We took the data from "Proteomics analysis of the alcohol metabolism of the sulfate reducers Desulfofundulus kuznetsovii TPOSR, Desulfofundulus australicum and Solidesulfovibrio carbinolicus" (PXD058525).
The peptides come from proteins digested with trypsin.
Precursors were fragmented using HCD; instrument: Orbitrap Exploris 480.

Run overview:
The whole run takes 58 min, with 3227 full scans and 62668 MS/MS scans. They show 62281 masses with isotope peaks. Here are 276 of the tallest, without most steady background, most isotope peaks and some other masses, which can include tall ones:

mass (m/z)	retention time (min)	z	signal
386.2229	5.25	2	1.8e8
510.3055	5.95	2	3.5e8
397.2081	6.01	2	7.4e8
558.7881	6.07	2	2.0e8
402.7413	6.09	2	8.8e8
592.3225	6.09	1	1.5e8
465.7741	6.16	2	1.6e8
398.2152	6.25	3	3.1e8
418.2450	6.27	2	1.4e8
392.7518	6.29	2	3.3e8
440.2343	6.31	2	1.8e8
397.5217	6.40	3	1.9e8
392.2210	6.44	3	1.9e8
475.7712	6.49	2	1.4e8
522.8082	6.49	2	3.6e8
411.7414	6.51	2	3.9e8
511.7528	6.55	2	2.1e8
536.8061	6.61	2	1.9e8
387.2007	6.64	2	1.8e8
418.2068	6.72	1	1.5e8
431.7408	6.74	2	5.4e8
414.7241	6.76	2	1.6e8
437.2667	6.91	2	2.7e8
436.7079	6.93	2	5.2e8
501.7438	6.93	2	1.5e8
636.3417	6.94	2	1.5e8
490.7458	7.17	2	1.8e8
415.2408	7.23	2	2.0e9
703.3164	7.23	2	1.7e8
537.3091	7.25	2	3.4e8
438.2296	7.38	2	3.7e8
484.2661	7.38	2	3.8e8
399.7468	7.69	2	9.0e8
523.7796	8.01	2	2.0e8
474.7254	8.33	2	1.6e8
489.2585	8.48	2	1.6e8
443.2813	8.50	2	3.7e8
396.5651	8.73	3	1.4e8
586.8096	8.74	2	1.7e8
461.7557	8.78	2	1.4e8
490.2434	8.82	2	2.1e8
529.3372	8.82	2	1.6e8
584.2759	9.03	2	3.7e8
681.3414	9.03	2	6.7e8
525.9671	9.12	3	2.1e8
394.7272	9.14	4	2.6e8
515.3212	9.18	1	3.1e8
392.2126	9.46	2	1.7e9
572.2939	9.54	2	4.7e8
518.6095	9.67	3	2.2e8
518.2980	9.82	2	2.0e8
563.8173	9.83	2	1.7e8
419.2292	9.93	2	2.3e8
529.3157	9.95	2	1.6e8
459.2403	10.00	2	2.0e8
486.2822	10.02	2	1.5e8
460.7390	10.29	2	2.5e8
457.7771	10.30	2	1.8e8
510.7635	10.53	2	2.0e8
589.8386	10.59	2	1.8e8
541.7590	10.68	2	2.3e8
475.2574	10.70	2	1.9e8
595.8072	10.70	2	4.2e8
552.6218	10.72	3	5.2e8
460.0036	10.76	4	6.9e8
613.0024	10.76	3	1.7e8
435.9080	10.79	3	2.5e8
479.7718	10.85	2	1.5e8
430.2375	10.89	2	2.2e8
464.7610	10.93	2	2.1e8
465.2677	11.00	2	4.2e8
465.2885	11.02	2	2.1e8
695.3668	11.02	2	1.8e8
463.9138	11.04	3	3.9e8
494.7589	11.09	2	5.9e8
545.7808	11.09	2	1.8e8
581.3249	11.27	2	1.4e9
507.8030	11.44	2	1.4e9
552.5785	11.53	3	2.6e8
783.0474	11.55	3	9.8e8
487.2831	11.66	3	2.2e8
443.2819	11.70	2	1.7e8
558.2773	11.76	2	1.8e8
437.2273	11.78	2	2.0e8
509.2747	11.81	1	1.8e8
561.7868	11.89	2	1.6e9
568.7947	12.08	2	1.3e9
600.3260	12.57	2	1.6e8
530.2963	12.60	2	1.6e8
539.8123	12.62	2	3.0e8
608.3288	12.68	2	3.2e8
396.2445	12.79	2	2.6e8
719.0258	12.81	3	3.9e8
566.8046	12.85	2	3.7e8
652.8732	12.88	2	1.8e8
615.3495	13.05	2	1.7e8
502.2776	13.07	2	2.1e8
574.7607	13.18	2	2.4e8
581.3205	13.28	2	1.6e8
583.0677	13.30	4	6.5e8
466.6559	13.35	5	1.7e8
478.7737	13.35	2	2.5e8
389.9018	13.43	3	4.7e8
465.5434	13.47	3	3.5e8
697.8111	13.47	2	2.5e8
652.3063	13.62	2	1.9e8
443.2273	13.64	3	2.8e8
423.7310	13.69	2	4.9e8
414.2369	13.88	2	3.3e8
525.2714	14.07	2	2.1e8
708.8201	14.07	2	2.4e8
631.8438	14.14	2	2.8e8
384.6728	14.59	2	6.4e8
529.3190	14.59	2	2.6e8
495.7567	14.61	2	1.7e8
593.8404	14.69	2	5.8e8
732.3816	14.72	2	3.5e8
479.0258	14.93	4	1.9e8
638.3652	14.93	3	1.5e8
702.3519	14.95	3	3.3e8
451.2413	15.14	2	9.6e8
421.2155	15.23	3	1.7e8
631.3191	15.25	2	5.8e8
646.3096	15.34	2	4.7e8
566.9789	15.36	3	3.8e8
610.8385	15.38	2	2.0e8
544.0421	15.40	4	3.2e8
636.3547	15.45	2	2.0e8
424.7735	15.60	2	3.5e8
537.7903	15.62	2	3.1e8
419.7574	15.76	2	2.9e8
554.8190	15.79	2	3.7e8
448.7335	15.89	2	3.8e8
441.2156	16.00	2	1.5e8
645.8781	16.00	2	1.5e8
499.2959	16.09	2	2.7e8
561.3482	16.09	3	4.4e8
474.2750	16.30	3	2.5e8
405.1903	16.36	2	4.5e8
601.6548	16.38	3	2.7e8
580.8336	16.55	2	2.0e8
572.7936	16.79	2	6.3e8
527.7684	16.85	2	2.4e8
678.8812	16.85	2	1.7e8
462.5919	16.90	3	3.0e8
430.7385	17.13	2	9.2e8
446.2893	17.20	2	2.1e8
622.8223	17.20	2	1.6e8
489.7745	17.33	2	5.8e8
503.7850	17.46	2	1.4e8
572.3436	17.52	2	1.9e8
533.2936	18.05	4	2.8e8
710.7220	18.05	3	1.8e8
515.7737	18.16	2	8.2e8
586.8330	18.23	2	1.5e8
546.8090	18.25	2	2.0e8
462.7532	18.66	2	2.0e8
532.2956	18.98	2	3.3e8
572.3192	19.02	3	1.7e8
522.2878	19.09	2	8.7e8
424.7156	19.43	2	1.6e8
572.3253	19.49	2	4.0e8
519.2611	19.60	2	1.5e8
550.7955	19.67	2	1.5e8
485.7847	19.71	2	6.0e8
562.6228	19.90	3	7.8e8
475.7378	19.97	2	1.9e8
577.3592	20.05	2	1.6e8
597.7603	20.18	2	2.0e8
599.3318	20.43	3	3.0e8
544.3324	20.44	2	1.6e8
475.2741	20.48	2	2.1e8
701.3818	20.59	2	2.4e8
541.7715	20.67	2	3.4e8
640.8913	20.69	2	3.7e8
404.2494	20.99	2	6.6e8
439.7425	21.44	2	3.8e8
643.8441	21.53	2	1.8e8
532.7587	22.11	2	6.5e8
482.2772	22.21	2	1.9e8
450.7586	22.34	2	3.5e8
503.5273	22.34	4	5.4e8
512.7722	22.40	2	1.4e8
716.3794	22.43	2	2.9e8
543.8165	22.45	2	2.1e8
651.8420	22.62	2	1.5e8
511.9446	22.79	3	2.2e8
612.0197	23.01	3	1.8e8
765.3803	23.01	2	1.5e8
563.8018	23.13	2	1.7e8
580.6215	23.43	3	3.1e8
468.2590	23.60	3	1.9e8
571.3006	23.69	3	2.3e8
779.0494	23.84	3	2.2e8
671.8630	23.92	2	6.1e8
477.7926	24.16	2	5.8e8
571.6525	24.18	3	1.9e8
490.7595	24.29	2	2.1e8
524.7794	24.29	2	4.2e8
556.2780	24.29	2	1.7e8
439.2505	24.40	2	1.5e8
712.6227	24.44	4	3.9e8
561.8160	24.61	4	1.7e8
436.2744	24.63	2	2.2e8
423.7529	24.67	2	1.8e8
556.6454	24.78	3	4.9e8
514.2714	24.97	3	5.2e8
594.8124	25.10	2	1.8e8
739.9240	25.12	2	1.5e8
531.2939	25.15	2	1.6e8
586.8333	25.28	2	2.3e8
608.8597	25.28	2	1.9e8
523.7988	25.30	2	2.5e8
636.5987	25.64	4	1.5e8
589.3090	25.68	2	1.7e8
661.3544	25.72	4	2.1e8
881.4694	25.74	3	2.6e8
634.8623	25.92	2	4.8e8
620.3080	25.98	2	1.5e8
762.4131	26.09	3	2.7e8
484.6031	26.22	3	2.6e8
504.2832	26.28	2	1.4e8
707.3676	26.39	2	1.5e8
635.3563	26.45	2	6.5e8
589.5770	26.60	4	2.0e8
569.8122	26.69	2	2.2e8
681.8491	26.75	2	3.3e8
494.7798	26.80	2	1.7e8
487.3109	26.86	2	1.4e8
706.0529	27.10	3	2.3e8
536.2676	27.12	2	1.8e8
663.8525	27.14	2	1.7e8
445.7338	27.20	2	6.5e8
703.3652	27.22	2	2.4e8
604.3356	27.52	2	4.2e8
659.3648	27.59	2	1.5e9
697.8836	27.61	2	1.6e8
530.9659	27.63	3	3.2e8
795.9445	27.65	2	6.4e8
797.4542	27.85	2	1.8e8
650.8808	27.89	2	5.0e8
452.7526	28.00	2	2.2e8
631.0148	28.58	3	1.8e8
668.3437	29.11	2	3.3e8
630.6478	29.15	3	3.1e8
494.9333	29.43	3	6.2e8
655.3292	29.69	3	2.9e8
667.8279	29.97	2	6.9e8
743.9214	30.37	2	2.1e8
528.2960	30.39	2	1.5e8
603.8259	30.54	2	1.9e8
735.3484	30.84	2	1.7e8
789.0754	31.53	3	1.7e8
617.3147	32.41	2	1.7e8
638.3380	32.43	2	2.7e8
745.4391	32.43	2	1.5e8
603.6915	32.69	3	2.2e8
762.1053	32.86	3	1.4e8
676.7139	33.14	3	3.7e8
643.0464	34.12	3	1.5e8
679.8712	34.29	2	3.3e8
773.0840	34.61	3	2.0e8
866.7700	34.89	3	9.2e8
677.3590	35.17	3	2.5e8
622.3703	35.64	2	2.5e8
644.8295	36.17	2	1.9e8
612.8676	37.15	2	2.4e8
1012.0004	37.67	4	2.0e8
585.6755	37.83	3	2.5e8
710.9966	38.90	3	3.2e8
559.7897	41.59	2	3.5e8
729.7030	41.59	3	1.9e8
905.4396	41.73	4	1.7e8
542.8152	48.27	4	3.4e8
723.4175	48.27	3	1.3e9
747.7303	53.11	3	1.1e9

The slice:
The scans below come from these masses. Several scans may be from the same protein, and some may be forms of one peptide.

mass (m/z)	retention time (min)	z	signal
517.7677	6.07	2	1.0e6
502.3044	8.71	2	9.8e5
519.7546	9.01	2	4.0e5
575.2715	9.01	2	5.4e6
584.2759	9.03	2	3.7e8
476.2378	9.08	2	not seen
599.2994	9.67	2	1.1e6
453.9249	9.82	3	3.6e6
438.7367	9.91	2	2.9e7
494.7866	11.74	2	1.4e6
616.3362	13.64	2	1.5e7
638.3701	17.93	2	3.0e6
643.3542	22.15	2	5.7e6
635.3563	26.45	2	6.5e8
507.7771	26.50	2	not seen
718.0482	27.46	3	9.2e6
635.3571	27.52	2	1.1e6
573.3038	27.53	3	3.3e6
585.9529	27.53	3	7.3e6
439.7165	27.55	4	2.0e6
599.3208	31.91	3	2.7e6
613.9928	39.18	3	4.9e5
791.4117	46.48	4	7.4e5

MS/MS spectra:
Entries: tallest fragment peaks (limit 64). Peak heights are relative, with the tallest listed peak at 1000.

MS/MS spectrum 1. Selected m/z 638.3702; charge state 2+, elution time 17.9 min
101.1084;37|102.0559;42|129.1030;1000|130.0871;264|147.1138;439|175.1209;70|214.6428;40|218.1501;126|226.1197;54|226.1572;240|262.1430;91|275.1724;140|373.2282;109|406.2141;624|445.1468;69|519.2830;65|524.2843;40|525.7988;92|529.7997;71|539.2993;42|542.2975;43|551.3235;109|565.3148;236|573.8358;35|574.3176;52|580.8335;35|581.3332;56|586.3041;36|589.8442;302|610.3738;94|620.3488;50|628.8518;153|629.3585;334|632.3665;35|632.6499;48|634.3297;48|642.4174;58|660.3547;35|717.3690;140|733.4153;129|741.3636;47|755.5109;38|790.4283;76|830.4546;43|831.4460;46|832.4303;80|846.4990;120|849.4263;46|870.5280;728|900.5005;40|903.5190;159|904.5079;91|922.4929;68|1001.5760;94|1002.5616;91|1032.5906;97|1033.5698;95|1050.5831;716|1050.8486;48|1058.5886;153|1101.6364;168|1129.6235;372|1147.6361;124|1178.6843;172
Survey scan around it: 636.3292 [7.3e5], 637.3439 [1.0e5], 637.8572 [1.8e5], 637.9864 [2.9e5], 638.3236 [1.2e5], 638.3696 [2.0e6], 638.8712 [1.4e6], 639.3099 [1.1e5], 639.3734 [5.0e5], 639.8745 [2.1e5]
Call: PKFIRIDMGAK
Certainty: firm
Protein: Aldehyde ferredoxin oxidoreductase (C3Y92_00790, A0A4V0YQC8, Solidesulfovibrio carbinolicus)
Peaks accounted for:
147.11 → y1
218.15 → y2
275.17 → y3
406.21 → y4
634.33 → y6
790.43 → y7
903.52 → y8
1050.58 → y9
525.80 → y9++
1178.68 → y10
589.84 → y10++
226.16 → b2
373.23 → b3
642.42 → b5
755.51 → b6
870.53 → b7
1001.58 → b8
1058.59 → b9
529.80 → b9++
1129.62 → b10
565.31 → b10++
129.10 → y1-H2O
130.09 → y1-NH3
1032.59 → y9-H2O
1033.57 → y9-NH3
580.83 → y10-H2O++
581.33 → y10-NH3++
1101.64 → a10
629.36 → precursor-H2O++
101.11 → imm. K

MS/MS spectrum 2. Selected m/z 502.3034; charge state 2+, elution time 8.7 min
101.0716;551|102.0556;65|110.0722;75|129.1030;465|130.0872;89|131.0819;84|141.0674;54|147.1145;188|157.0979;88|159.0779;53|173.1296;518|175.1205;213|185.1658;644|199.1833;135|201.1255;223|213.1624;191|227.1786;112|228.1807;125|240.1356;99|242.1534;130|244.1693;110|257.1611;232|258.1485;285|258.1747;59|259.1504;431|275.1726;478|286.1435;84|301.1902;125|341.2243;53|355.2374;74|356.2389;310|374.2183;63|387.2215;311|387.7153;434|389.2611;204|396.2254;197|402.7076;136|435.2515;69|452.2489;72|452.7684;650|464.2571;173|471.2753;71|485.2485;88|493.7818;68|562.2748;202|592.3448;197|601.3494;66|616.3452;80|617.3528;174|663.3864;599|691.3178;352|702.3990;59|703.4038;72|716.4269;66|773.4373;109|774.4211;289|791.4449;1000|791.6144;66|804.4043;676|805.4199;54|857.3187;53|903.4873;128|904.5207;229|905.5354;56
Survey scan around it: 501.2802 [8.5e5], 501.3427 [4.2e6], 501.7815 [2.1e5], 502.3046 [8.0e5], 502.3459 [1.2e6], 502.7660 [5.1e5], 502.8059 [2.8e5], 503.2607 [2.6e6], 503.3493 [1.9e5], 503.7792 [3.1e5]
Call: VLQAKYGPK
Certainty: firm
Protein: Aldehyde ferredoxin oxidoreductase (C3Y92_00790, A0A4V0YQC8, Solidesulfovibrio carbinolicus)
Peaks accounted for:
147.11 → y1
244.17 → y2
301.19 → y3
464.26 → y4
592.34 → y5
663.39 → y6
791.44 → y7
396.23 → y7++
904.52 → y8
452.77 → y8++
213.16 → b2
341.22 → b3
703.40 → b6
129.10 → y1-H2O
130.09 → y1-NH3
774.42 → y7-NH3
387.72 → y7-NH3++
185.17 → a2
493.78 → precursor-NH3++
101.07 → imm. Q

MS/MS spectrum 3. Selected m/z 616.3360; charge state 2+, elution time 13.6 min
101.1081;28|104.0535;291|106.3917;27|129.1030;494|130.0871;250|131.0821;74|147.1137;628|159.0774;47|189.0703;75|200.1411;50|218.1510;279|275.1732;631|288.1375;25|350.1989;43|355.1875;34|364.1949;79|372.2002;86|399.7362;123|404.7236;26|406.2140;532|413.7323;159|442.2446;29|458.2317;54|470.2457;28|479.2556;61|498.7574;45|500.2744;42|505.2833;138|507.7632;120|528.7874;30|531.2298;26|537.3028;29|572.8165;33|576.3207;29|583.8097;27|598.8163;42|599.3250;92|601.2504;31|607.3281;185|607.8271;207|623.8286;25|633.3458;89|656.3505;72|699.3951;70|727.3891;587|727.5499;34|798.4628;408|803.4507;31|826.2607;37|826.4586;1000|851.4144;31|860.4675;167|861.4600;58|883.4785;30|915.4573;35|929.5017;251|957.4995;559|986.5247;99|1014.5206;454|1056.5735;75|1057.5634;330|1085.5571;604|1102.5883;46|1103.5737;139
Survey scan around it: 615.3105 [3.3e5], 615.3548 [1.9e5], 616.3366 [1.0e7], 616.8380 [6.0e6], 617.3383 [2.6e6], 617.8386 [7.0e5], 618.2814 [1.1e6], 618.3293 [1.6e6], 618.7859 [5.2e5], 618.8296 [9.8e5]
Call: SAGRGGLGAVMGAK
Certainty: firm
Protein: Aldehyde ferredoxin oxidoreductase (C3Y92_00790, A0A4V0YQC8, Solidesulfovibrio carbinolicus)
Peaks accounted for:
147.11 → y1
218.15 → y2
275.17 → y3
406.21 → y4
505.28 → y5
576.32 → y6
633.35 → y7
803.45 → y9
860.47 → y10
537.30 → y12++
572.82 → y13++
159.08 → b2
372.20 → b4
599.33 → b7
656.35 → b8
727.39 → b9
364.19 → b9++
826.46 → b10
413.73 → b10++
957.50 → b11
479.26 → b11++
1014.52 → b12
507.76 → b12++
1085.56 → b13
129.10 → y1-H2O
130.09 → y1-NH3
200.14 → y2-H2O
500.27 → y11-NH3++
1056.57 → y12-NH3
528.79 → y12-NH3++
404.72 → b10-H2O++
470.25 → b11-H2O++
498.76 → b12-H2O++
131.08 → a2
699.40 → a9
798.46 → a10
929.50 → a11
986.52 → a12
1057.56 → a13
607.33 → precursor-H2O++
607.83 → precursor-NH3++
189.07 → internal MG
288.14 → internal VMG
101.11 → imm. K
104.05 → imm. M

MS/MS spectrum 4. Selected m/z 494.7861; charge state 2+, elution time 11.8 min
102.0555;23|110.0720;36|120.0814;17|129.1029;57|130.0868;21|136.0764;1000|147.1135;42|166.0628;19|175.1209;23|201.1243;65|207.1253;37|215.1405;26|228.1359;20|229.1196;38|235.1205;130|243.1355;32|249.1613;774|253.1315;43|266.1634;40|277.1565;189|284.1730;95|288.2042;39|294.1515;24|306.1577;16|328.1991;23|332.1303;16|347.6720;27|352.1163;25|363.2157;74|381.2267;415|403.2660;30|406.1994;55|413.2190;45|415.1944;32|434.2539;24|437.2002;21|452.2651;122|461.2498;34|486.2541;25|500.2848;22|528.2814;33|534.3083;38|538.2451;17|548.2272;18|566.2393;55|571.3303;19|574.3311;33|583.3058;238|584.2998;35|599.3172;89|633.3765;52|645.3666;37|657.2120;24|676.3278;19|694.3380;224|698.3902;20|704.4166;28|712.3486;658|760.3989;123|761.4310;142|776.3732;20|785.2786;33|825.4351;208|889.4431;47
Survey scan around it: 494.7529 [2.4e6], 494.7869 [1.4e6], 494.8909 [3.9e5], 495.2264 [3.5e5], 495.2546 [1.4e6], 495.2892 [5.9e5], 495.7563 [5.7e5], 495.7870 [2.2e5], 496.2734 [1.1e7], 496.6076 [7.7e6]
Call: GGLGAVMGAKK
Certainty: firm
Protein: Aldehyde ferredoxin oxidoreductase (C3Y92_00790, A0A4V0YQC8, Solidesulfovibrio carbinolicus)
Peaks accounted for:
147.11 → y1
403.27 → y4
534.31 → y5
633.38 → y6
704.42 → y7
761.43 → y8
381.23 → y8++
228.14 → b3
129.10 → y1-H2O
130.09 → y1-NH3
825.44 → b10-NH3
413.22 → b10-NH3++
Looks chimeric with: VEDALNATR (2+, m/z 494.76): y1 175.12, b2 229.12, y4 461.25, y5 574.33, y6 645.37, y7 760.40, y8 889.44

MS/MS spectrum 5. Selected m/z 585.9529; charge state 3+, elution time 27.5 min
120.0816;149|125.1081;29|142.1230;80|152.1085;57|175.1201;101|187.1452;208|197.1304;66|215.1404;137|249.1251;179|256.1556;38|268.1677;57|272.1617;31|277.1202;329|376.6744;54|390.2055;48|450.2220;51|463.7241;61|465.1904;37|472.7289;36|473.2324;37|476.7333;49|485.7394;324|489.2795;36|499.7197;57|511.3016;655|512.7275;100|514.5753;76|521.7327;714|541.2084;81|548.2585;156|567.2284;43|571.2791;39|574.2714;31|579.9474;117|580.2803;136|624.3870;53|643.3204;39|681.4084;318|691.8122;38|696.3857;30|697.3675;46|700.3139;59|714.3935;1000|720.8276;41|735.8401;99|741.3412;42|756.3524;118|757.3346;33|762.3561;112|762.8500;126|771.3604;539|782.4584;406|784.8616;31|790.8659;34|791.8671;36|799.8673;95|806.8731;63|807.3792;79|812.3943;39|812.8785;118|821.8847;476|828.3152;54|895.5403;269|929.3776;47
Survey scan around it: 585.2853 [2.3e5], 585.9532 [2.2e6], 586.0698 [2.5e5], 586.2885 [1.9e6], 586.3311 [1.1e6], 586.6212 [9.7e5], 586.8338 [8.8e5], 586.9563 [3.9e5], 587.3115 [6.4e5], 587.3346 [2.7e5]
Call: LTAANISFADPQSNIR plus a calcium ion in place of two protons (+37.947 Da), site not determined
Certainty: tentative
Protein: Aldehyde ferredoxin oxidoreductase (C3Y92_00790, A0A4V0YQC8, Solidesulfovibrio carbinolicus), if the peptide is right
Peaks accounted for:
175.12 → y1
489.28 → y4
714.39 → y6
735.84 → y13++
771.36 → y14++
514.58 → y14+++
821.88 → y15++
548.26 → y15+++
215.14 → b2
696.39 → y6-H2O
697.37 → y6-NH3
691.81 → y12-NH3++
762.36 → y14-H2O++
762.85 → y14-NH3++
812.88 → y15-H2O++
197.13 → b2-H2O
268.17 → b3-H2O
187.15 → a2
579.95 → precursor-H2O+++
580.28 → precursor-NH3+++
120.08 → imm. F

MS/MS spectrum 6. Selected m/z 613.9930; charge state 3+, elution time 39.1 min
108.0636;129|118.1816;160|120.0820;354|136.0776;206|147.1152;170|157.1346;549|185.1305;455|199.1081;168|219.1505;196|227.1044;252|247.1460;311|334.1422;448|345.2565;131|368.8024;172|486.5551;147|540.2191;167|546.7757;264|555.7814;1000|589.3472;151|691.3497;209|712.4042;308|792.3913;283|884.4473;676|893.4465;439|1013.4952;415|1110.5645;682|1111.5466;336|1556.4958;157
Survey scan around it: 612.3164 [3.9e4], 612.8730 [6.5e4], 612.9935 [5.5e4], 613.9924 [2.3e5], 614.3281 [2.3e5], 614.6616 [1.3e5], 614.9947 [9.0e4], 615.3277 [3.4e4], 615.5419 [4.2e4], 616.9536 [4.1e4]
Call: ALVFEGLPEGDGFYVVK
Certainty: good
Protein: Aldehyde ferredoxin oxidoreductase (C3Y92_00790, A0A4V0YQC8, Solidesulfovibrio carbinolicus)
Peaks accounted for:
147.12 → y1
345.26 → y3
712.40 → y6
884.45 → y8
1013.50 → y9
1110.56 → y10
555.78 → y10++
185.13 → b2
546.78 → y10-H2O++
157.13 → a2
199.11 → internal PE-CO
219.15 → internal VF-CO
227.10 → internal PE
247.15 → internal VF
334.14 → internal FEG
120.08 → imm. F
136.08 → imm. Y

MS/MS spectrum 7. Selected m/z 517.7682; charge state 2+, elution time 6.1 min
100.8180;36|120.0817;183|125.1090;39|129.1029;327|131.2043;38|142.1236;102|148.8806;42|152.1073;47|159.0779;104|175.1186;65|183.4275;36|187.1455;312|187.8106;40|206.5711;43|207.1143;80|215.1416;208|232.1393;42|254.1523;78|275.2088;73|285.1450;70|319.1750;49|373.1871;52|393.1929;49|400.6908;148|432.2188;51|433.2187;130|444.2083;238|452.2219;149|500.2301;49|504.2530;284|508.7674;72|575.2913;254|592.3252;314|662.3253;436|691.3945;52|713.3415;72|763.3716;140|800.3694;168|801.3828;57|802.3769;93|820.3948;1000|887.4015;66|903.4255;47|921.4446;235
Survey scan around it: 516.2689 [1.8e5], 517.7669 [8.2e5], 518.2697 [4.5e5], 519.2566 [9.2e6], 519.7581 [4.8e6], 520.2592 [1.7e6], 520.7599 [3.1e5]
Call: LTGTSAANSGR
Certainty: firm
Protein: Aldehyde ferredoxin oxidoreductase (C3Y92_00790, A0A4V0YQC8, Solidesulfovibrio carbinolicus)
Peaks accounted for:
175.12 → y1
232.14 → y2
319.18 → y3
433.22 → y4
504.25 → y5
575.29 → y6
662.33 → y7
763.37 → y8
820.39 → y9
921.44 → y10
215.14 → b2
373.19 → y8-H2O++
802.38 → y9-H2O
903.43 → y10-H2O
452.22 → y10-H2O++
254.15 → b3-H2O
187.15 → a2
508.77 → precursor-H2O++
159.08 → internal TG

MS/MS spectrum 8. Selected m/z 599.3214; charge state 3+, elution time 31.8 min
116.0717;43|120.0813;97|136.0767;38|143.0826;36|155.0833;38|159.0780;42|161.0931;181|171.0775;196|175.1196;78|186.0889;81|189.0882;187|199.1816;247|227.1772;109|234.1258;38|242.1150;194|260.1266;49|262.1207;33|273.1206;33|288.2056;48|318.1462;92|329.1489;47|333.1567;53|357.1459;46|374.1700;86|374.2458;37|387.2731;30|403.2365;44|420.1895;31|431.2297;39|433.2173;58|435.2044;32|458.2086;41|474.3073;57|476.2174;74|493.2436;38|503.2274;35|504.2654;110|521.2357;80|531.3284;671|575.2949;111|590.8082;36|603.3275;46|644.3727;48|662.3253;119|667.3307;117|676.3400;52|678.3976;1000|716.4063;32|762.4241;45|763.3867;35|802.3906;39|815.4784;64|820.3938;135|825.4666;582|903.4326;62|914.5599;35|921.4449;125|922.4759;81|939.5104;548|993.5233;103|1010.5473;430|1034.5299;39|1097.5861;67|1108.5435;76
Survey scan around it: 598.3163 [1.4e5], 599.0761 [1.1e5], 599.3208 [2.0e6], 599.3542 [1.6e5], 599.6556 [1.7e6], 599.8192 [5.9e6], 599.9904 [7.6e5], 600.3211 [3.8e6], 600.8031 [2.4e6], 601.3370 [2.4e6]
Against scan 7, the neutral mass is about 761.42 Da heavier. Recurring here: scan 7's y1, y4, y6, y7, y9 and y10.
Call: LIFAPGYLTGTSAANSGR
Certainty: firm
Protein: Aldehyde ferredoxin oxidoreductase (C3Y92_00790, A0A4V0YQC8, Solidesulfovibrio carbinolicus)
Peaks accounted for:
175.12 → y1
433.22 → y4
575.29 → y6
662.33 → y7
820.39 → y9
921.44 → y10
1034.53 → y11
676.34 → y14++
227.18 → b2
374.25 → b3
762.42 → b7
802.39 → y9-H2O
903.43 → y10-H2O
667.33 → y14-H2O++
199.18 → a2
242.12 → internal TGT-H2O
260.13 → internal TGT
273.12 → internal ANS
318.15 → internal PGY
431.23 → internal PGYL
120.08 → imm. F
136.08 → imm. Y

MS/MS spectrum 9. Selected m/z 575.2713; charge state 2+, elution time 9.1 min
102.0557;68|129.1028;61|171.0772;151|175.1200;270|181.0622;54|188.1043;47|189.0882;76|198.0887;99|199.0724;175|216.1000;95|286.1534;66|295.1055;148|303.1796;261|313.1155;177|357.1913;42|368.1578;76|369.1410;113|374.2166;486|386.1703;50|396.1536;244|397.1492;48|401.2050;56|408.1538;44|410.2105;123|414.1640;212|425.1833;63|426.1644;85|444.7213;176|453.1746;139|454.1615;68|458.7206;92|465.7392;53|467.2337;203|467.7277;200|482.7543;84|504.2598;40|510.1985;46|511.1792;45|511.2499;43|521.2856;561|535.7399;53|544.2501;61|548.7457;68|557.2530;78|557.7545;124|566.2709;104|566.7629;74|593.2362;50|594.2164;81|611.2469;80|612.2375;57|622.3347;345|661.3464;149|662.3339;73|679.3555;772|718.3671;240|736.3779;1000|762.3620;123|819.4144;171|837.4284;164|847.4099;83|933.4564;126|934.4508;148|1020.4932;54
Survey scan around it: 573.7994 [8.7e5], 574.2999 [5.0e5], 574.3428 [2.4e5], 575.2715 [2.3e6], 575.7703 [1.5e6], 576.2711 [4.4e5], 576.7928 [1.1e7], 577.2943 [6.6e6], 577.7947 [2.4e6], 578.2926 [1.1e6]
Call: ES(-18.01)NTGGTFAQR
Certainty: tentative
Not ruled out: ESNT(-18.01)GGTFAQR - speculative; E(-18.01)SNTGGTFAQR - speculative
Protein: Aldehyde ferredoxin oxidoreductase (C3Y92_00790, A0A4V0YQC8, Solidesulfovibrio carbinolicus)
Peaks accounted for (first sequence):
175.12 → y1
303.18 → y2
374.22 → y3
521.29 → y4
622.33 → y5
679.36 → y6
736.38 → y7
837.43 → y8
1020.49 → y10
199.07 → b2
313.12 → b3
414.16 → b4
286.15 → y2-NH3
357.19 → y3-NH3
504.26 → y4-NH3
661.35 → y6-H2O
662.33 → y6-NH3
718.37 → y7-H2O
819.41 → y8-H2O
410.21 → y8-H2O++
933.46 → y9-H2O
934.45 → y9-NH3
467.23 → y9-H2O++
467.73 → y9-NH3++
181.06 → b2-H2O
295.11 → b3-H2O
396.15 → b4-H2O
453.17 → b5-H2O
454.16 → b5-NH3
510.20 → b6-H2O
511.18 → b6-NH3
611.25 → b7-H2O
102.06 → a1
171.08 → a2
386.17 → a4
566.27 → precursor-H2O++
566.76 → precursor-NH3++
188.10 → internal NT-CO
198.09 → internal NT-H2O
216.10 → internal NT

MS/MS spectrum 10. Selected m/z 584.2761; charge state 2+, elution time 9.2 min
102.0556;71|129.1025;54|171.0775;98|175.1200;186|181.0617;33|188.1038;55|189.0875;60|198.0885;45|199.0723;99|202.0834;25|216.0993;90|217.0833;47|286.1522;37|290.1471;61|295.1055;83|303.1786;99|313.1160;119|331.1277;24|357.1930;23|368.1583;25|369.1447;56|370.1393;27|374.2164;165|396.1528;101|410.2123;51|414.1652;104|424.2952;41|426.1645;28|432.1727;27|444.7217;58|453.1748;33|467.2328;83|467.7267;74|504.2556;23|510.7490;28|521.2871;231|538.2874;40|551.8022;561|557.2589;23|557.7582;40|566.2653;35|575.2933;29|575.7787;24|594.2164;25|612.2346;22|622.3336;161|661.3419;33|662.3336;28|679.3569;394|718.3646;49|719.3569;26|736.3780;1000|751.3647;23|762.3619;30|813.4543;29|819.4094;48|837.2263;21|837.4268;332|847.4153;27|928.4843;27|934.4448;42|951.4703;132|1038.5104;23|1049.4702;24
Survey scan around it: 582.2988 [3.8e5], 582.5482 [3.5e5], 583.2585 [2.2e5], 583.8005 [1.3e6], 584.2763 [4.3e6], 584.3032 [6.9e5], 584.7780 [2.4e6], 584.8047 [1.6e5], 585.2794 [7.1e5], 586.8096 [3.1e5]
Call: ESNTGGTFAQR
Certainty: firm
Protein: Aldehyde ferredoxin oxidoreductase (C3Y92_00790, A0A4V0YQC8, Solidesulfovibrio carbinolicus)
Peaks accounted for:
175.12 → y1
303.18 → y2
374.22 → y3
521.29 → y4
622.33 → y5
679.36 → y6
736.38 → y7
837.43 → y8
951.47 → y9
1038.51 → y10
217.08 → b2
331.13 → b3
432.17 → b4
286.15 → y2-NH3
357.19 → y3-NH3
504.26 → y4-NH3
661.34 → y6-H2O
662.33 → y6-NH3
718.36 → y7-H2O
719.36 → y7-NH3
819.41 → y8-H2O
410.21 → y8-H2O++
934.44 → y9-NH3
467.23 → y9-H2O++
467.73 → y9-NH3++
510.75 → y10-H2O++
199.07 → b2-H2O
313.12 → b3-H2O
414.17 → b4-H2O
102.06 → a1
189.09 → a2
188.10 → internal NT-CO
198.09 → internal NT-H2O
202.08 → internal SN
216.10 → internal NT

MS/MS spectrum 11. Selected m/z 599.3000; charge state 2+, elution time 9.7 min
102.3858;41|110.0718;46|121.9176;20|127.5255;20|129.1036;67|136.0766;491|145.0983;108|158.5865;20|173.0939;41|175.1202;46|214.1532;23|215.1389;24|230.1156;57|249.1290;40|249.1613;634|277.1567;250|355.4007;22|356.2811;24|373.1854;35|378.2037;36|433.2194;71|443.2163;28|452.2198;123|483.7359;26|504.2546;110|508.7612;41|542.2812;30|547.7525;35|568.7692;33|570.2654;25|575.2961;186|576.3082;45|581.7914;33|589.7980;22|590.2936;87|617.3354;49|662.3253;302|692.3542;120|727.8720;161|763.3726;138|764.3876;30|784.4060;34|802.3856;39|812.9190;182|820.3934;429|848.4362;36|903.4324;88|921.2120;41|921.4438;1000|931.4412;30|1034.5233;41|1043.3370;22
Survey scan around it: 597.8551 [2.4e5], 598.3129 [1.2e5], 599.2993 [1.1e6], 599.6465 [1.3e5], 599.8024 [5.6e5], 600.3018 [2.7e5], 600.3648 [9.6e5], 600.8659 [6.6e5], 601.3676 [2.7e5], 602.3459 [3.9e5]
Compared with scan 7, this peptide measures about 163.06 Da heavier. The peaks in common include that scan's y1, y4, y5, y6, y7, y8, y9 and y10. Shifted by that mass: that scan's b2 to 378.20 (b3 here).
Call: YLTGTSAANSGR
Certainty: firm
Protein: Aldehyde ferredoxin oxidoreductase (C3Y92_00790, A0A4V0YQC8, Solidesulfovibrio carbinolicus)
Peaks accounted for:
175.12 → y1
433.22 → y4
504.25 → y5
575.30 → y6
662.33 → y7
763.37 → y8
820.39 → y9
921.44 → y10
1034.52 → y11
277.16 → b2
378.20 → b3
373.19 → y8-H2O++
802.39 → y9-H2O
903.43 → y10-H2O
452.22 → y10-H2O++
508.76 → y11-H2O++
249.16 → a2
590.29 → precursor-H2O++
215.14 → internal LT
230.12 → internal SAA
136.08 → imm. Y

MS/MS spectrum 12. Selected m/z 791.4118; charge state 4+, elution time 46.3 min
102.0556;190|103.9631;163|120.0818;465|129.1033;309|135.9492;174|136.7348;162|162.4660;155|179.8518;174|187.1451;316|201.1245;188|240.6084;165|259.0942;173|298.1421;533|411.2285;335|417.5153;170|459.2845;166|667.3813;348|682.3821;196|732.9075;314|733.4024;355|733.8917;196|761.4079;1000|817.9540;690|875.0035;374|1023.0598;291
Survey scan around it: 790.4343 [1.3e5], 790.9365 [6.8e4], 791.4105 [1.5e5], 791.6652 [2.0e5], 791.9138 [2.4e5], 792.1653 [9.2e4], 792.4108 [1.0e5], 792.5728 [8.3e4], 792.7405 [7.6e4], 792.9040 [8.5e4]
Call: VTMDGATIEEAPAEIIGMGNYEAIKVLQAK
Certainty: tentative
Protein: Aldehyde ferredoxin oxidoreductase (C3Y92_00790, A0A4V0YQC8, Solidesulfovibrio carbinolicus), if the peptide is right
Peaks accounted for:
459.28 → y4
667.38 → y12++
732.91 → y13++
761.41 → y14++
817.95 → y15++
1023.06 → y19++
682.38 → y19+++
201.12 → b2
129.10 → y1-H2O
259.09 → internal EE
298.14 → internal EAP
411.23 → internal PAEI
102.06 → imm. E
733.40 → y13++ iso1

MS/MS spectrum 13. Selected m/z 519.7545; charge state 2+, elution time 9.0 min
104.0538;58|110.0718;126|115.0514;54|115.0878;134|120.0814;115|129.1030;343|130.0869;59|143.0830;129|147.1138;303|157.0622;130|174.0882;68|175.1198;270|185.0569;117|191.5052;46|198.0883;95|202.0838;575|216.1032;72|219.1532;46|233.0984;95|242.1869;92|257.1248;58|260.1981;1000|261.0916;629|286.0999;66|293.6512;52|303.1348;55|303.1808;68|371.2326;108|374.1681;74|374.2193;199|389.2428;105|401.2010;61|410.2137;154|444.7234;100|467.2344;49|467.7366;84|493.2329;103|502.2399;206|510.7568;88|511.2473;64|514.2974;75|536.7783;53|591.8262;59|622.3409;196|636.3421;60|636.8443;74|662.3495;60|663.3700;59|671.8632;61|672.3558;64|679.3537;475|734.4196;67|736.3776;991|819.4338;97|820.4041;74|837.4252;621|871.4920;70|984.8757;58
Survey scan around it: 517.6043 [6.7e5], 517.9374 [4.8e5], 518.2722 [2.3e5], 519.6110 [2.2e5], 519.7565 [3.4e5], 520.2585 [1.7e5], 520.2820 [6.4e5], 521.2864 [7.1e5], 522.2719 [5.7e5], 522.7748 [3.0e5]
Compared with scan 10, the neutral mass is about 129.04 Da lighter. The two peak together, so the shorter may have broken off the longer in the ion source. The peaks in common include that scan's y1, y2, y3, y5, y6, y7 and y8. Shifted by that mass: scan 10's b3 to 202.08 (b2 here), b4 to 303.13 (b3 here).
Call: SNTGGTFAQR
Certainty: firm
Protein: Aldehyde ferredoxin oxidoreductase (C3Y92_00790, A0A4V0YQC8, Solidesulfovibrio carbinolicus)
Peaks accounted for:
175.12 → y1
303.18 → y2
374.22 → y3
622.34 → y5
679.35 → y6
736.38 → y7
837.43 → y8
202.08 → b2
303.13 → b3
820.40 → y8-NH3
410.21 → y8-H2O++
467.23 → y9-H2O++
185.06 → b2-NH3
286.10 → b3-NH3
174.09 → a2
510.76 → precursor-H2O++
511.25 → precursor-NH3++
115.05 → internal GG
120.08 → imm. F

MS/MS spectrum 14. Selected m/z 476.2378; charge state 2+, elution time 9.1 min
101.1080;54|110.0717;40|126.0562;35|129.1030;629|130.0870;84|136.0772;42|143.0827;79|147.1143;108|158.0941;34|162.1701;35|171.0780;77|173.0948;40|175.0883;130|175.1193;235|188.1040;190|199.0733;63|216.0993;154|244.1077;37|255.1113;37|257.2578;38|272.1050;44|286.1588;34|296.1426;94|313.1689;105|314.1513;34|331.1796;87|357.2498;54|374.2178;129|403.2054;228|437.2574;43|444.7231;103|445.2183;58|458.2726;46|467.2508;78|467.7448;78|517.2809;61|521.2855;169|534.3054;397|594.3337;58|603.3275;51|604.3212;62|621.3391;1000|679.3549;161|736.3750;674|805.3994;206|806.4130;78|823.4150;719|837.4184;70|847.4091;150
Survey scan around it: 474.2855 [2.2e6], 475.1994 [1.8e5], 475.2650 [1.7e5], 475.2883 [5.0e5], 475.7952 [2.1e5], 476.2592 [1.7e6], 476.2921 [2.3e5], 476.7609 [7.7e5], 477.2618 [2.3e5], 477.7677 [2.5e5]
Compared with scan 13, the neutral mass is about 87.03 Da lighter. Shared peaks include scan 13's y1, y3, y6, y7 and y8. Shifted by that mass: scan 13's b3 to 216.10 (b2 here).
Call: NTGGTFAQR
Certainty: firm
Protein: Aldehyde ferredoxin oxidoreductase (C3Y92_00790, A0A4V0YQC8, Solidesulfovibrio carbinolicus)
Peaks accounted for:
175.12 → y1
374.22 → y3
521.29 → y4
679.35 → y6
736.38 → y7
837.42 → y8
216.10 → b2
158.09 → y1-NH3
604.32 → y5-H2O
331.18 → y6-H2O++
199.07 → b2-NH3
255.11 → b3-H2O
188.10 → a2

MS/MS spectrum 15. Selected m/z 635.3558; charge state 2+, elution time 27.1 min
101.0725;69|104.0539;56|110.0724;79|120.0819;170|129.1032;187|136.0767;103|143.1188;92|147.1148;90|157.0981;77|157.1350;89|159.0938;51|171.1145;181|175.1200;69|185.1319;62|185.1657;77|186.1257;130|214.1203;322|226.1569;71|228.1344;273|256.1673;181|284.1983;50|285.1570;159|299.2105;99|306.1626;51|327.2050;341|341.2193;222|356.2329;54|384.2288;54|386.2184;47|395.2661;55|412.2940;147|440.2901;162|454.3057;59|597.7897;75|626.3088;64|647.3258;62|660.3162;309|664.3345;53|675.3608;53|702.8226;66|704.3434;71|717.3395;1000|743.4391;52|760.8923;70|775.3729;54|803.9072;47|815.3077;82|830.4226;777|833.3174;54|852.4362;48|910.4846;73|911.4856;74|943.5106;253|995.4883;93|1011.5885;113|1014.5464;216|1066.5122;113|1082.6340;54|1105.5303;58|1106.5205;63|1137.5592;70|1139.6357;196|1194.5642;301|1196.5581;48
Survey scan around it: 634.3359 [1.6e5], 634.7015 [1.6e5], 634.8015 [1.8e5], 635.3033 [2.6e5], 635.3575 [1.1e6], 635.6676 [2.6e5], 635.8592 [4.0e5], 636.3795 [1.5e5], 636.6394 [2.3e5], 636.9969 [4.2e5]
Call: VGVAIIGPAGEMR
Certainty: firm
Protein: Aldehyde ferredoxin oxidoreductase (C3Y92_00790, A0A4V0YQC8, Solidesulfovibrio carbinolicus)
Peaks accounted for:
175.12 → y1
306.16 → y2
660.32 → y6
717.34 → y7
830.42 → y8
943.51 → y9
1014.55 → y10
157.10 → b2
256.17 → b3
327.21 → b4
440.29 → b5
129.10 → a2
299.21 → a4
412.29 → a5
143.12 → internal VA-CO
171.11 → internal VA
228.13 → internal GVA
284.20 → internal VAI
341.22 → internal GVAI
104.05 → imm. M

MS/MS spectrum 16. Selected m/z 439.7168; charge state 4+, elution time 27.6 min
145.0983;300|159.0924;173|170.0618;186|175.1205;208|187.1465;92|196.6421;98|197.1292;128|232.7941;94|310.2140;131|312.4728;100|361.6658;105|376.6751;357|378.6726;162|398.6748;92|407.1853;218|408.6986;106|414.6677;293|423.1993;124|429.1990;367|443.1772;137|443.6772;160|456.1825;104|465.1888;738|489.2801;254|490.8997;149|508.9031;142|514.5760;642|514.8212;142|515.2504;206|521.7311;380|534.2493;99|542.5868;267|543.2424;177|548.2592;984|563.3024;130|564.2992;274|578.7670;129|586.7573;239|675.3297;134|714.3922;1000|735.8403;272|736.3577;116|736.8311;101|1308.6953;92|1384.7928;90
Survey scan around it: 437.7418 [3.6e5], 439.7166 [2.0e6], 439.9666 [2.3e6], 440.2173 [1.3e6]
Call: LTAANISFADPQSNIR with a calcium ion in place of two protons (+37.947 Da) (unlocalised)
Certainty: tentative
Protein: Aldehyde ferredoxin oxidoreductase (C3Y92_00790, A0A4V0YQC8, Solidesulfovibrio carbinolicus), if the peptide is right
Peaks accounted for:
175.12 → y1
489.28 → y4
714.39 → y6
543.24 → y9++
586.76 → y10++
735.84 → y13++
197.13 → b2-H2O
187.15 → a2

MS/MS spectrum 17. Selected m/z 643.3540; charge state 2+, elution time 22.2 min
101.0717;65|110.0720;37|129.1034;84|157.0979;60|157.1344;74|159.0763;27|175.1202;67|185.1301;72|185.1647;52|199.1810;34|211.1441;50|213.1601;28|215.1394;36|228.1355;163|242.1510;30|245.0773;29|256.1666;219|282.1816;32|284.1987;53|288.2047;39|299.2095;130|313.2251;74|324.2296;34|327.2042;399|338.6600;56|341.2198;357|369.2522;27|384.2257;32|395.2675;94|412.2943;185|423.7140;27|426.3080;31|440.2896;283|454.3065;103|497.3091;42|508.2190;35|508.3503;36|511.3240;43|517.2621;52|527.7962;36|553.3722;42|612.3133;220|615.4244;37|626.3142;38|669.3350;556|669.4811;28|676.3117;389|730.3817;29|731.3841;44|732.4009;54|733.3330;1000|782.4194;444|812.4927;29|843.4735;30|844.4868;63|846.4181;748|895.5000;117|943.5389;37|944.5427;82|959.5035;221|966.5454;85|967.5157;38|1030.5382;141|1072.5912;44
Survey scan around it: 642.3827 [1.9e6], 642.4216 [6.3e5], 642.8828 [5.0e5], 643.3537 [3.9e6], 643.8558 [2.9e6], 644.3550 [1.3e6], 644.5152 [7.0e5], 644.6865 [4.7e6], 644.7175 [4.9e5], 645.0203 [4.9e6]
Compared with scan 15, the neutral mass is about 16.00 Da heavier. Recurring here: scan 15's b2, b3, b4, b5 and y1. Shifted by that mass: scan 15's y6 to 676.31, y7 to 733.33, y8 to 846.42, y9 to 959.50, y10 to 1030.54.
Call: VGVAIIGPAGEM(+15.99)R
Certainty: firm
Protein: Aldehyde ferredoxin oxidoreductase (C3Y92_00790, A0A4V0YQC8, Solidesulfovibrio carbinolicus)
Peaks accounted for:
175.12 → y1
508.22 → y4
676.31 → y6
338.66 → y6++
733.33 → y7
846.42 → y8
423.71 → y8++
959.50 → y9
1030.54 → y10
157.10 → b2
256.17 → b3
327.20 → b4
440.29 → b5
553.37 → b6
612.31 → y6-CH4SO
669.34 → y7-CH4SO
782.42 → y8-CH4SO
895.50 → y9-CH4SO
966.55 → y10-CH4SO
129.10 → a2
299.21 → a4
412.29 → a5
157.13 → internal AI-CO
185.13 → internal AI
228.14 → internal GVA
284.20 → internal VAI
341.22 → internal GVAI

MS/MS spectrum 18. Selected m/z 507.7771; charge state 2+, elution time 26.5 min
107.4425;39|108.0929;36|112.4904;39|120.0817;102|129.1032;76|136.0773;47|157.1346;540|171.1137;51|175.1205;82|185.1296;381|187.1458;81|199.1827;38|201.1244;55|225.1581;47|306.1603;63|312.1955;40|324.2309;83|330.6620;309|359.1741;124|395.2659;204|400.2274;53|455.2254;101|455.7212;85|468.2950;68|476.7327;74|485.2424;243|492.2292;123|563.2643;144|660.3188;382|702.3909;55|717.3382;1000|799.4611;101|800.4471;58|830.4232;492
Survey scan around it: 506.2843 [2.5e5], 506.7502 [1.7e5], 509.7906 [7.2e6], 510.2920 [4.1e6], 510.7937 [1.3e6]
Against scan 15, this peptide measures about 255.16 Da lighter. Shared peaks include scan 15's y1, y2, y6, y7 and y8. Shifted by that mass: scan 15's b5 to 185.13 (b2 here).
Call: AIIGPAGEMR
Certainty: firm
Protein: Aldehyde ferredoxin oxidoreductase (C3Y92_00790, A0A4V0YQC8, Solidesulfovibrio carbinolicus)
Peaks accounted for:
175.12 → y1
306.16 → y2
492.23 → y4
563.26 → y5
660.32 → y6
330.66 → y6++
717.34 → y7
359.17 → y7++
830.42 → y8
185.13 → b2
157.13 → a2
171.11 → internal IG

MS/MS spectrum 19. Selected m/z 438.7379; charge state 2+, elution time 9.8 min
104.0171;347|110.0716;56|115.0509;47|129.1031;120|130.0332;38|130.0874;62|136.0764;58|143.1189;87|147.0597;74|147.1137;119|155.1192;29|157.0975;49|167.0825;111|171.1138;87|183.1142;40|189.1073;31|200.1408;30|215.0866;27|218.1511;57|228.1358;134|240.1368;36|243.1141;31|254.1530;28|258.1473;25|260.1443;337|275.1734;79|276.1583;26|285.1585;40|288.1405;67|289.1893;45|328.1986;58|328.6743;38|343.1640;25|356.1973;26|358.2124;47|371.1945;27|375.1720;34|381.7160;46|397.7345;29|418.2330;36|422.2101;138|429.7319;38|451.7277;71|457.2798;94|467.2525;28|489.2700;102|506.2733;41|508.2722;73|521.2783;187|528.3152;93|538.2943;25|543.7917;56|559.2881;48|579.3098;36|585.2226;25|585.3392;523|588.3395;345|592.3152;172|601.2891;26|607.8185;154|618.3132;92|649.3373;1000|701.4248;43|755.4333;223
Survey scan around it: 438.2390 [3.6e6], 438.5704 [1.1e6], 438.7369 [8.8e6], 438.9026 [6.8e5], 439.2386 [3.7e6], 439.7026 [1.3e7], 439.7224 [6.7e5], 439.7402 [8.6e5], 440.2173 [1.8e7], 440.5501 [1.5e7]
Relative to scan 4, this peptide measures about 112.10 Da lighter. Shared peaks include that scan's b3 and y1. Moved by the same mass: scan 4's y5 to 422.21 (y4 here), y6 to 521.28 (y5 here), y7 to 592.32 (y6 here), y8 to 649.34 (y7 here).
Call: GGLGAVM(+15.99)GAK
Certainty: firm
Protein: Aldehyde ferredoxin oxidoreductase (C3Y92_00790, A0A4V0YQC8, Solidesulfovibrio carbinolicus)
Peaks accounted for:
147.11 → y1
218.15 → y2
275.17 → y3
422.21 → y4
521.28 → y5
592.32 → y6
649.34 → y7
381.72 → y8++
115.05 → b2
228.14 → b3
285.16 → b4
356.20 → b5
129.10 → y1-H2O
130.09 → y1-NH3
258.15 → y3-NH3
358.21 → y4-CH4SO
457.28 → y5-CH4SO
528.32 → y6-CH4SO
585.34 → y7-CH4SO
200.14 → a3
328.20 → a5
429.73 → precursor-H2O++
375.17 → internal GAVM(+15.99)

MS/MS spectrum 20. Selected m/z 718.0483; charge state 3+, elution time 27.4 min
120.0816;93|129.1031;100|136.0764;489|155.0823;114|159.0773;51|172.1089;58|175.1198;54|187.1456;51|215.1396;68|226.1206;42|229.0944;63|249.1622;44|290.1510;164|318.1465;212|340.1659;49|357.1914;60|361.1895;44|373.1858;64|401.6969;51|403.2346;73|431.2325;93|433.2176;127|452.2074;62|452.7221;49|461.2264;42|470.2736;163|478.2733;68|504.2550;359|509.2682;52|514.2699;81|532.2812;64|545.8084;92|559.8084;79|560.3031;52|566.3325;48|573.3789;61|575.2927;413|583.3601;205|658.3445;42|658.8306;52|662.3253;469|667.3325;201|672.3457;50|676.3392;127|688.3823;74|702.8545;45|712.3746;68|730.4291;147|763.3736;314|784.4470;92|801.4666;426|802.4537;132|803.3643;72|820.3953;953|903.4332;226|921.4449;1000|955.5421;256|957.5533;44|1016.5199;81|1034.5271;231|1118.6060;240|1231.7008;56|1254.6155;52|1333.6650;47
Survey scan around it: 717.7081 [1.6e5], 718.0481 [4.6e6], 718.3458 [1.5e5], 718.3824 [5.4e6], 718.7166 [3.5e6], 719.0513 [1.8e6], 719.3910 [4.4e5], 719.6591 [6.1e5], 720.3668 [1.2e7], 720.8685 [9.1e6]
Against scan 8, the neutral mass is about 356.18 Da heavier. The peaks in common include scan 8's y1, y4, y6, y7, y9, y10, y11 and y14++. Shifted by that mass: that scan's b2 to 583.36 (b5 here), b3 to 730.43 (b6 here), b7 to 1118.61 (b10 here).
Call: NNKLIFAPGYLTGTSAANSGR
Certainty: firm
Protein: Aldehyde ferredoxin oxidoreductase (C3Y92_00790, A0A4V0YQC8, Solidesulfovibrio carbinolicus)
Peaks accounted for:
175.12 → y1
433.22 → y4
504.26 → y5
575.29 → y6
662.33 → y7
763.37 → y8
820.40 → y9
921.44 → y10
461.23 → y10++
1034.53 → y11
1254.62 → y13
676.34 → y14++
229.09 → b2
357.19 → b3
470.27 → b4
583.36 → b5
730.43 → b6
801.47 → b7
955.54 → b9
478.27 → b9++
1118.61 → b10
559.81 → b10++
1231.70 → b11
373.19 → y8-H2O++
803.36 → y9-NH3
401.70 → y9-H2O++
903.43 → y10-H2O
1016.52 → y11-H2O
1333.67 → y14-H2O
667.33 → y14-H2O++
702.85 → y15-H2O++
340.17 → b3-NH3
566.33 → b5-NH3
784.45 → b7-NH3
712.37 → precursor-NH3+++
155.08 → internal PG
159.08 → internal TG
187.15 → internal LT-CO
215.14 → internal LT
226.12 → internal APG
318.15 → internal PGY
431.23 → internal PGYL
532.28 → internal PGYLT
120.08 → imm. F
136.08 → imm. Y

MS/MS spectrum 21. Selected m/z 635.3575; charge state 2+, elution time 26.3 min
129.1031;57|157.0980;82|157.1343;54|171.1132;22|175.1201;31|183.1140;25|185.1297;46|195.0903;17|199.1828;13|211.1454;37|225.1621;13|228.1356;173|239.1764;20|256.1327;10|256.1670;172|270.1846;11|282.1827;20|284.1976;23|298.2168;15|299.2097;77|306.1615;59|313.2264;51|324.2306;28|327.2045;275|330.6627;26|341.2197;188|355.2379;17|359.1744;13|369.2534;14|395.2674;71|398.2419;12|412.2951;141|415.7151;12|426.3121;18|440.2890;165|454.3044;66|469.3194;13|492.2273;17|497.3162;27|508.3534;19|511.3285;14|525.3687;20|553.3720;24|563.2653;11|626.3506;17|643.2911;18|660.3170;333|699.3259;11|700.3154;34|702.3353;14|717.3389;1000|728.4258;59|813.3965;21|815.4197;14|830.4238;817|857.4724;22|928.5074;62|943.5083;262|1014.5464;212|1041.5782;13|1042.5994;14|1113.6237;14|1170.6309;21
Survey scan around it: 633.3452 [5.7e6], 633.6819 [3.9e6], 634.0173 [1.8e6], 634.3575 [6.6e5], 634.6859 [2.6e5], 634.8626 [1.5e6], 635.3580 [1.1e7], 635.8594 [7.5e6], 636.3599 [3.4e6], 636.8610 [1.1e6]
The same precursor as scan 15. The peaks in common include scan 15's b5, y1, y2, y6, y7, y8, y9 and y10.
Call: VGVAIIGPAGEMR
Certainty: firm
Protein: Aldehyde ferredoxin oxidoreductase (C3Y92_00790, A0A4V0YQC8, Solidesulfovibrio carbinolicus)
Peaks accounted for:
175.12 → y1
306.16 → y2
492.23 → y4
563.27 → y5
660.32 → y6
330.66 → y6++
717.34 → y7
359.17 → y7++
830.42 → y8
415.72 → y8++
943.51 → y9
1014.55 → y10
1113.62 → y11
1170.63 → y12
157.10 → b2
256.17 → b3
327.20 → b4
440.29 → b5
553.37 → b6
643.29 → y6-NH3
699.33 → y7-H2O
700.32 → y7-NH3
813.40 → y8-NH3
129.10 → a2
299.21 → a4
412.30 → a5
626.35 → precursor-H2O++
157.13 → internal AI-CO
171.11 → internal VA
185.13 → internal AI
228.14 → internal GVA
284.20 → internal VAI
298.22 → internal AII
341.22 → internal GVAI
355.24 → internal AIIG

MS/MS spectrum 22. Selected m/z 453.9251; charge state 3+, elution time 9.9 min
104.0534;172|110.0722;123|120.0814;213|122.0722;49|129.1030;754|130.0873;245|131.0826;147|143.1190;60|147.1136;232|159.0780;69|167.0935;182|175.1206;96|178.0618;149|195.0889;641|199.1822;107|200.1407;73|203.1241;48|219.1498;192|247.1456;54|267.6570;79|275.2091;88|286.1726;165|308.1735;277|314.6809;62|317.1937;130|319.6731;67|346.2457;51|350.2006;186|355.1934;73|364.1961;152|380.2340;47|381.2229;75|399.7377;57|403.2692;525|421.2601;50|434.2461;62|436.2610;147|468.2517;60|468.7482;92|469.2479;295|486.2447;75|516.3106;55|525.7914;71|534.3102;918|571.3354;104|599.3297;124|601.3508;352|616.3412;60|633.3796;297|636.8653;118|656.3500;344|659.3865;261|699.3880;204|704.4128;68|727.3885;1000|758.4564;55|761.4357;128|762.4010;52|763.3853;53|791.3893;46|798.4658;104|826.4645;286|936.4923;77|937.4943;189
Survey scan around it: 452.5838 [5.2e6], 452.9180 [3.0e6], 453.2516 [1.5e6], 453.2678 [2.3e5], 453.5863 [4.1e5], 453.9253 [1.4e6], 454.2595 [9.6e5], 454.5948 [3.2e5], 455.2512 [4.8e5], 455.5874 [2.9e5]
Compared with scan 3, the neutral mass is about 128.10 Da heavier. Recurring here: scan 3's b2, b7, b8, b9, b9++, b10 and y1. Shifted by that mass: that scan's y2 to 346.25 (y3 here), y3 to 403.27 (y4 here), y4 to 534.31 (y5 here), y5 to 633.38 (y6 here), y6 to 704.41 (y7 here).
Call: SAGRGGLGAVMGAKK
Certainty: firm
Protein: Aldehyde ferredoxin oxidoreductase (C3Y92_00790, A0A4V0YQC8, Solidesulfovibrio carbinolicus)
Peaks accounted for:
147.11 → y1
275.21 → y2
346.25 → y3
403.27 → y4
534.31 → y5
267.66 → y5++
633.38 → y6
317.19 → y6++
704.41 → y7
761.44 → y8
381.22 → y8++
601.35 → y13++
636.87 → y14++
159.08 → b2
486.24 → b6
599.33 → b7
656.35 → b8
727.39 → b9
364.20 → b9++
826.46 → b10
129.10 → y1-H2O
130.09 → y1-NH3
319.67 → b8-H2O++
355.19 → b9-H2O++
131.08 → a2
571.34 → a7
798.47 → a10
200.14 → internal AK
104.05 → imm. M

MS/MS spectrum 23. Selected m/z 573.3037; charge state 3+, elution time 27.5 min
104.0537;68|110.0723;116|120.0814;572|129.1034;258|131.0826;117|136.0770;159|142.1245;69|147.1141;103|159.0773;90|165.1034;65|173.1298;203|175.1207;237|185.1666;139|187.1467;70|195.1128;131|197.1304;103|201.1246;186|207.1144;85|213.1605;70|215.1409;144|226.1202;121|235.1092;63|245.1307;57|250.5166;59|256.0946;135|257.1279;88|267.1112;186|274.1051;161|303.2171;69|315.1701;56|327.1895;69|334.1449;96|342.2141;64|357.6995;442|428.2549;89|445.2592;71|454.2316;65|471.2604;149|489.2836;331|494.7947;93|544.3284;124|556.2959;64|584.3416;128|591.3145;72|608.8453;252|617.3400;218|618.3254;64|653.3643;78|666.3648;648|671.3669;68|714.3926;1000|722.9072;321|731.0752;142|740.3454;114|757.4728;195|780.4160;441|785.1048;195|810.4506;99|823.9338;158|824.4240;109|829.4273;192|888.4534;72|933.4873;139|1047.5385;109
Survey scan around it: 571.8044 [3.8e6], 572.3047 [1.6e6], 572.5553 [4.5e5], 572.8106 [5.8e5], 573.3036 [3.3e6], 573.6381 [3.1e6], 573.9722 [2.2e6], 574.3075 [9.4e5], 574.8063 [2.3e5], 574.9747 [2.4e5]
Call: LTAANISFADPQSNIR
Certainty: firm
Protein: Aldehyde ferredoxin oxidoreductase (C3Y92_00790, A0A4V0YQC8, Solidesulfovibrio carbinolicus)
Peaks accounted for:
175.12 → y1
489.28 → y4
617.34 → y5
714.39 → y6
357.70 → y6++
829.43 → y7
1047.54 → y9
215.14 → b2
471.26 → b5
584.34 → b6
671.37 → b7
197.13 → b2-H2O
454.23 → b5-NH3
653.36 → b7-H2O
187.15 → a2
257.13 → internal AAN
315.17 → internal NIS
334.14 → internal FAD
120.08 → imm. F

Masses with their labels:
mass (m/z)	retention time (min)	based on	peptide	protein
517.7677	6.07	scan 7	LTGTSAANSGR	Aldehyde ferredoxin oxidoreductase (A0A4V0YQC8)
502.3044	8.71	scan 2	VLQAKYGPK	Aldehyde ferredoxin oxidoreductase (A0A4V0YQC8)
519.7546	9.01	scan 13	SNTGGTFAQR	Aldehyde ferredoxin oxidoreductase (A0A4V0YQC8)
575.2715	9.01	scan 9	ES(-18.01)NTGGTFAQR (site uncertain)	Aldehyde ferredoxin oxidoreductase (A0A4V0YQC8)
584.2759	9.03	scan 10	ESNTGGTFAQR	Aldehyde ferredoxin oxidoreductase (A0A4V0YQC8)
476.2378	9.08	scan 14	NTGGTFAQR	Aldehyde ferredoxin oxidoreductase (A0A4V0YQC8)
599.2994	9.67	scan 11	YLTGTSAANSGR	Aldehyde ferredoxin oxidoreductase (A0A4V0YQC8)
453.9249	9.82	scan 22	SAGRGGLGAVMGAKK	Aldehyde ferredoxin oxidoreductase (A0A4V0YQC8)
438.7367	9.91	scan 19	GGLGAVM(+15.99)GAK	Aldehyde ferredoxin oxidoreductase (A0A4V0YQC8)
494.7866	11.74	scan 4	GGLGAVMGAKK	Aldehyde ferredoxin oxidoreductase (A0A4V0YQC8)
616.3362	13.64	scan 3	SAGRGGLGAVMGAK	Aldehyde ferredoxin oxidoreductase (A0A4V0YQC8)
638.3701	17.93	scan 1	PKFIRIDMGAK	Aldehyde ferredoxin oxidoreductase (A0A4V0YQC8)
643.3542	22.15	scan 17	VGVAIIGPAGEM(+15.99)R	Aldehyde ferredoxin oxidoreductase (A0A4V0YQC8)
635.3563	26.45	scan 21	VGVAIIGPAGEMR	Aldehyde ferredoxin oxidoreductase (A0A4V0YQC8)
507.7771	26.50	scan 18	AIIGPAGEMR	Aldehyde ferredoxin oxidoreductase (A0A4V0YQC8)
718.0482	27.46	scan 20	NNKLIFAPGYLTGTSAANSGR	Aldehyde ferredoxin oxidoreductase (A0A4V0YQC8)
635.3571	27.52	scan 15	VGVAIIGPAGEMR	Aldehyde ferredoxin oxidoreductase (A0A4V0YQC8)
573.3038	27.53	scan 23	LTAANISFADPQSNIR	Aldehyde ferredoxin oxidoreductase (A0A4V0YQC8)
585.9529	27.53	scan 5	LTAANISFADPQSNIR with a calcium ion in place of two protons (+37.947 Da); the site is not settled (only a guess)	Aldehyde ferredoxin oxidoreductase (A0A4V0YQC8), if the peptide is right
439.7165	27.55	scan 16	LTAANISFADPQSNIR with a calcium ion in place of two protons (+37.947 Da); the site is not settled (only a guess)	Aldehyde ferredoxin oxidoreductase (A0A4V0YQC8), if the peptide is right
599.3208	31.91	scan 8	LIFAPGYLTGTSAANSGR	Aldehyde ferredoxin oxidoreductase (A0A4V0YQC8)
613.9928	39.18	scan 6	ALVFEGLPEGDGFYVVK	Aldehyde ferredoxin oxidoreductase (A0A4V0YQC8)
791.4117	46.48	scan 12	VTMDGATIEEAPAEIIGMGNYEAIKVLQAK (uncertain)	Aldehyde ferredoxin oxidoreductase (A0A4V0YQC8), if the peptide is right

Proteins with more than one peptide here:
- Scans 1, 2, 3, 4, 6, 7, 8, 9, 10, 11, 13, 14, 15, 17, 18, 19, 20, 21, 22 and 23: 17 peptides of Aldehyde ferredoxin oxidoreductase (C3Y92_00790, A0A4V0YQC8, Solidesulfovibrio carbinolicus). These scans cover residues 2-12, 50-70, 85-95, 103-119 and 145-197 of its 575 residues. Scans 5, 12 and 16 may belong here too.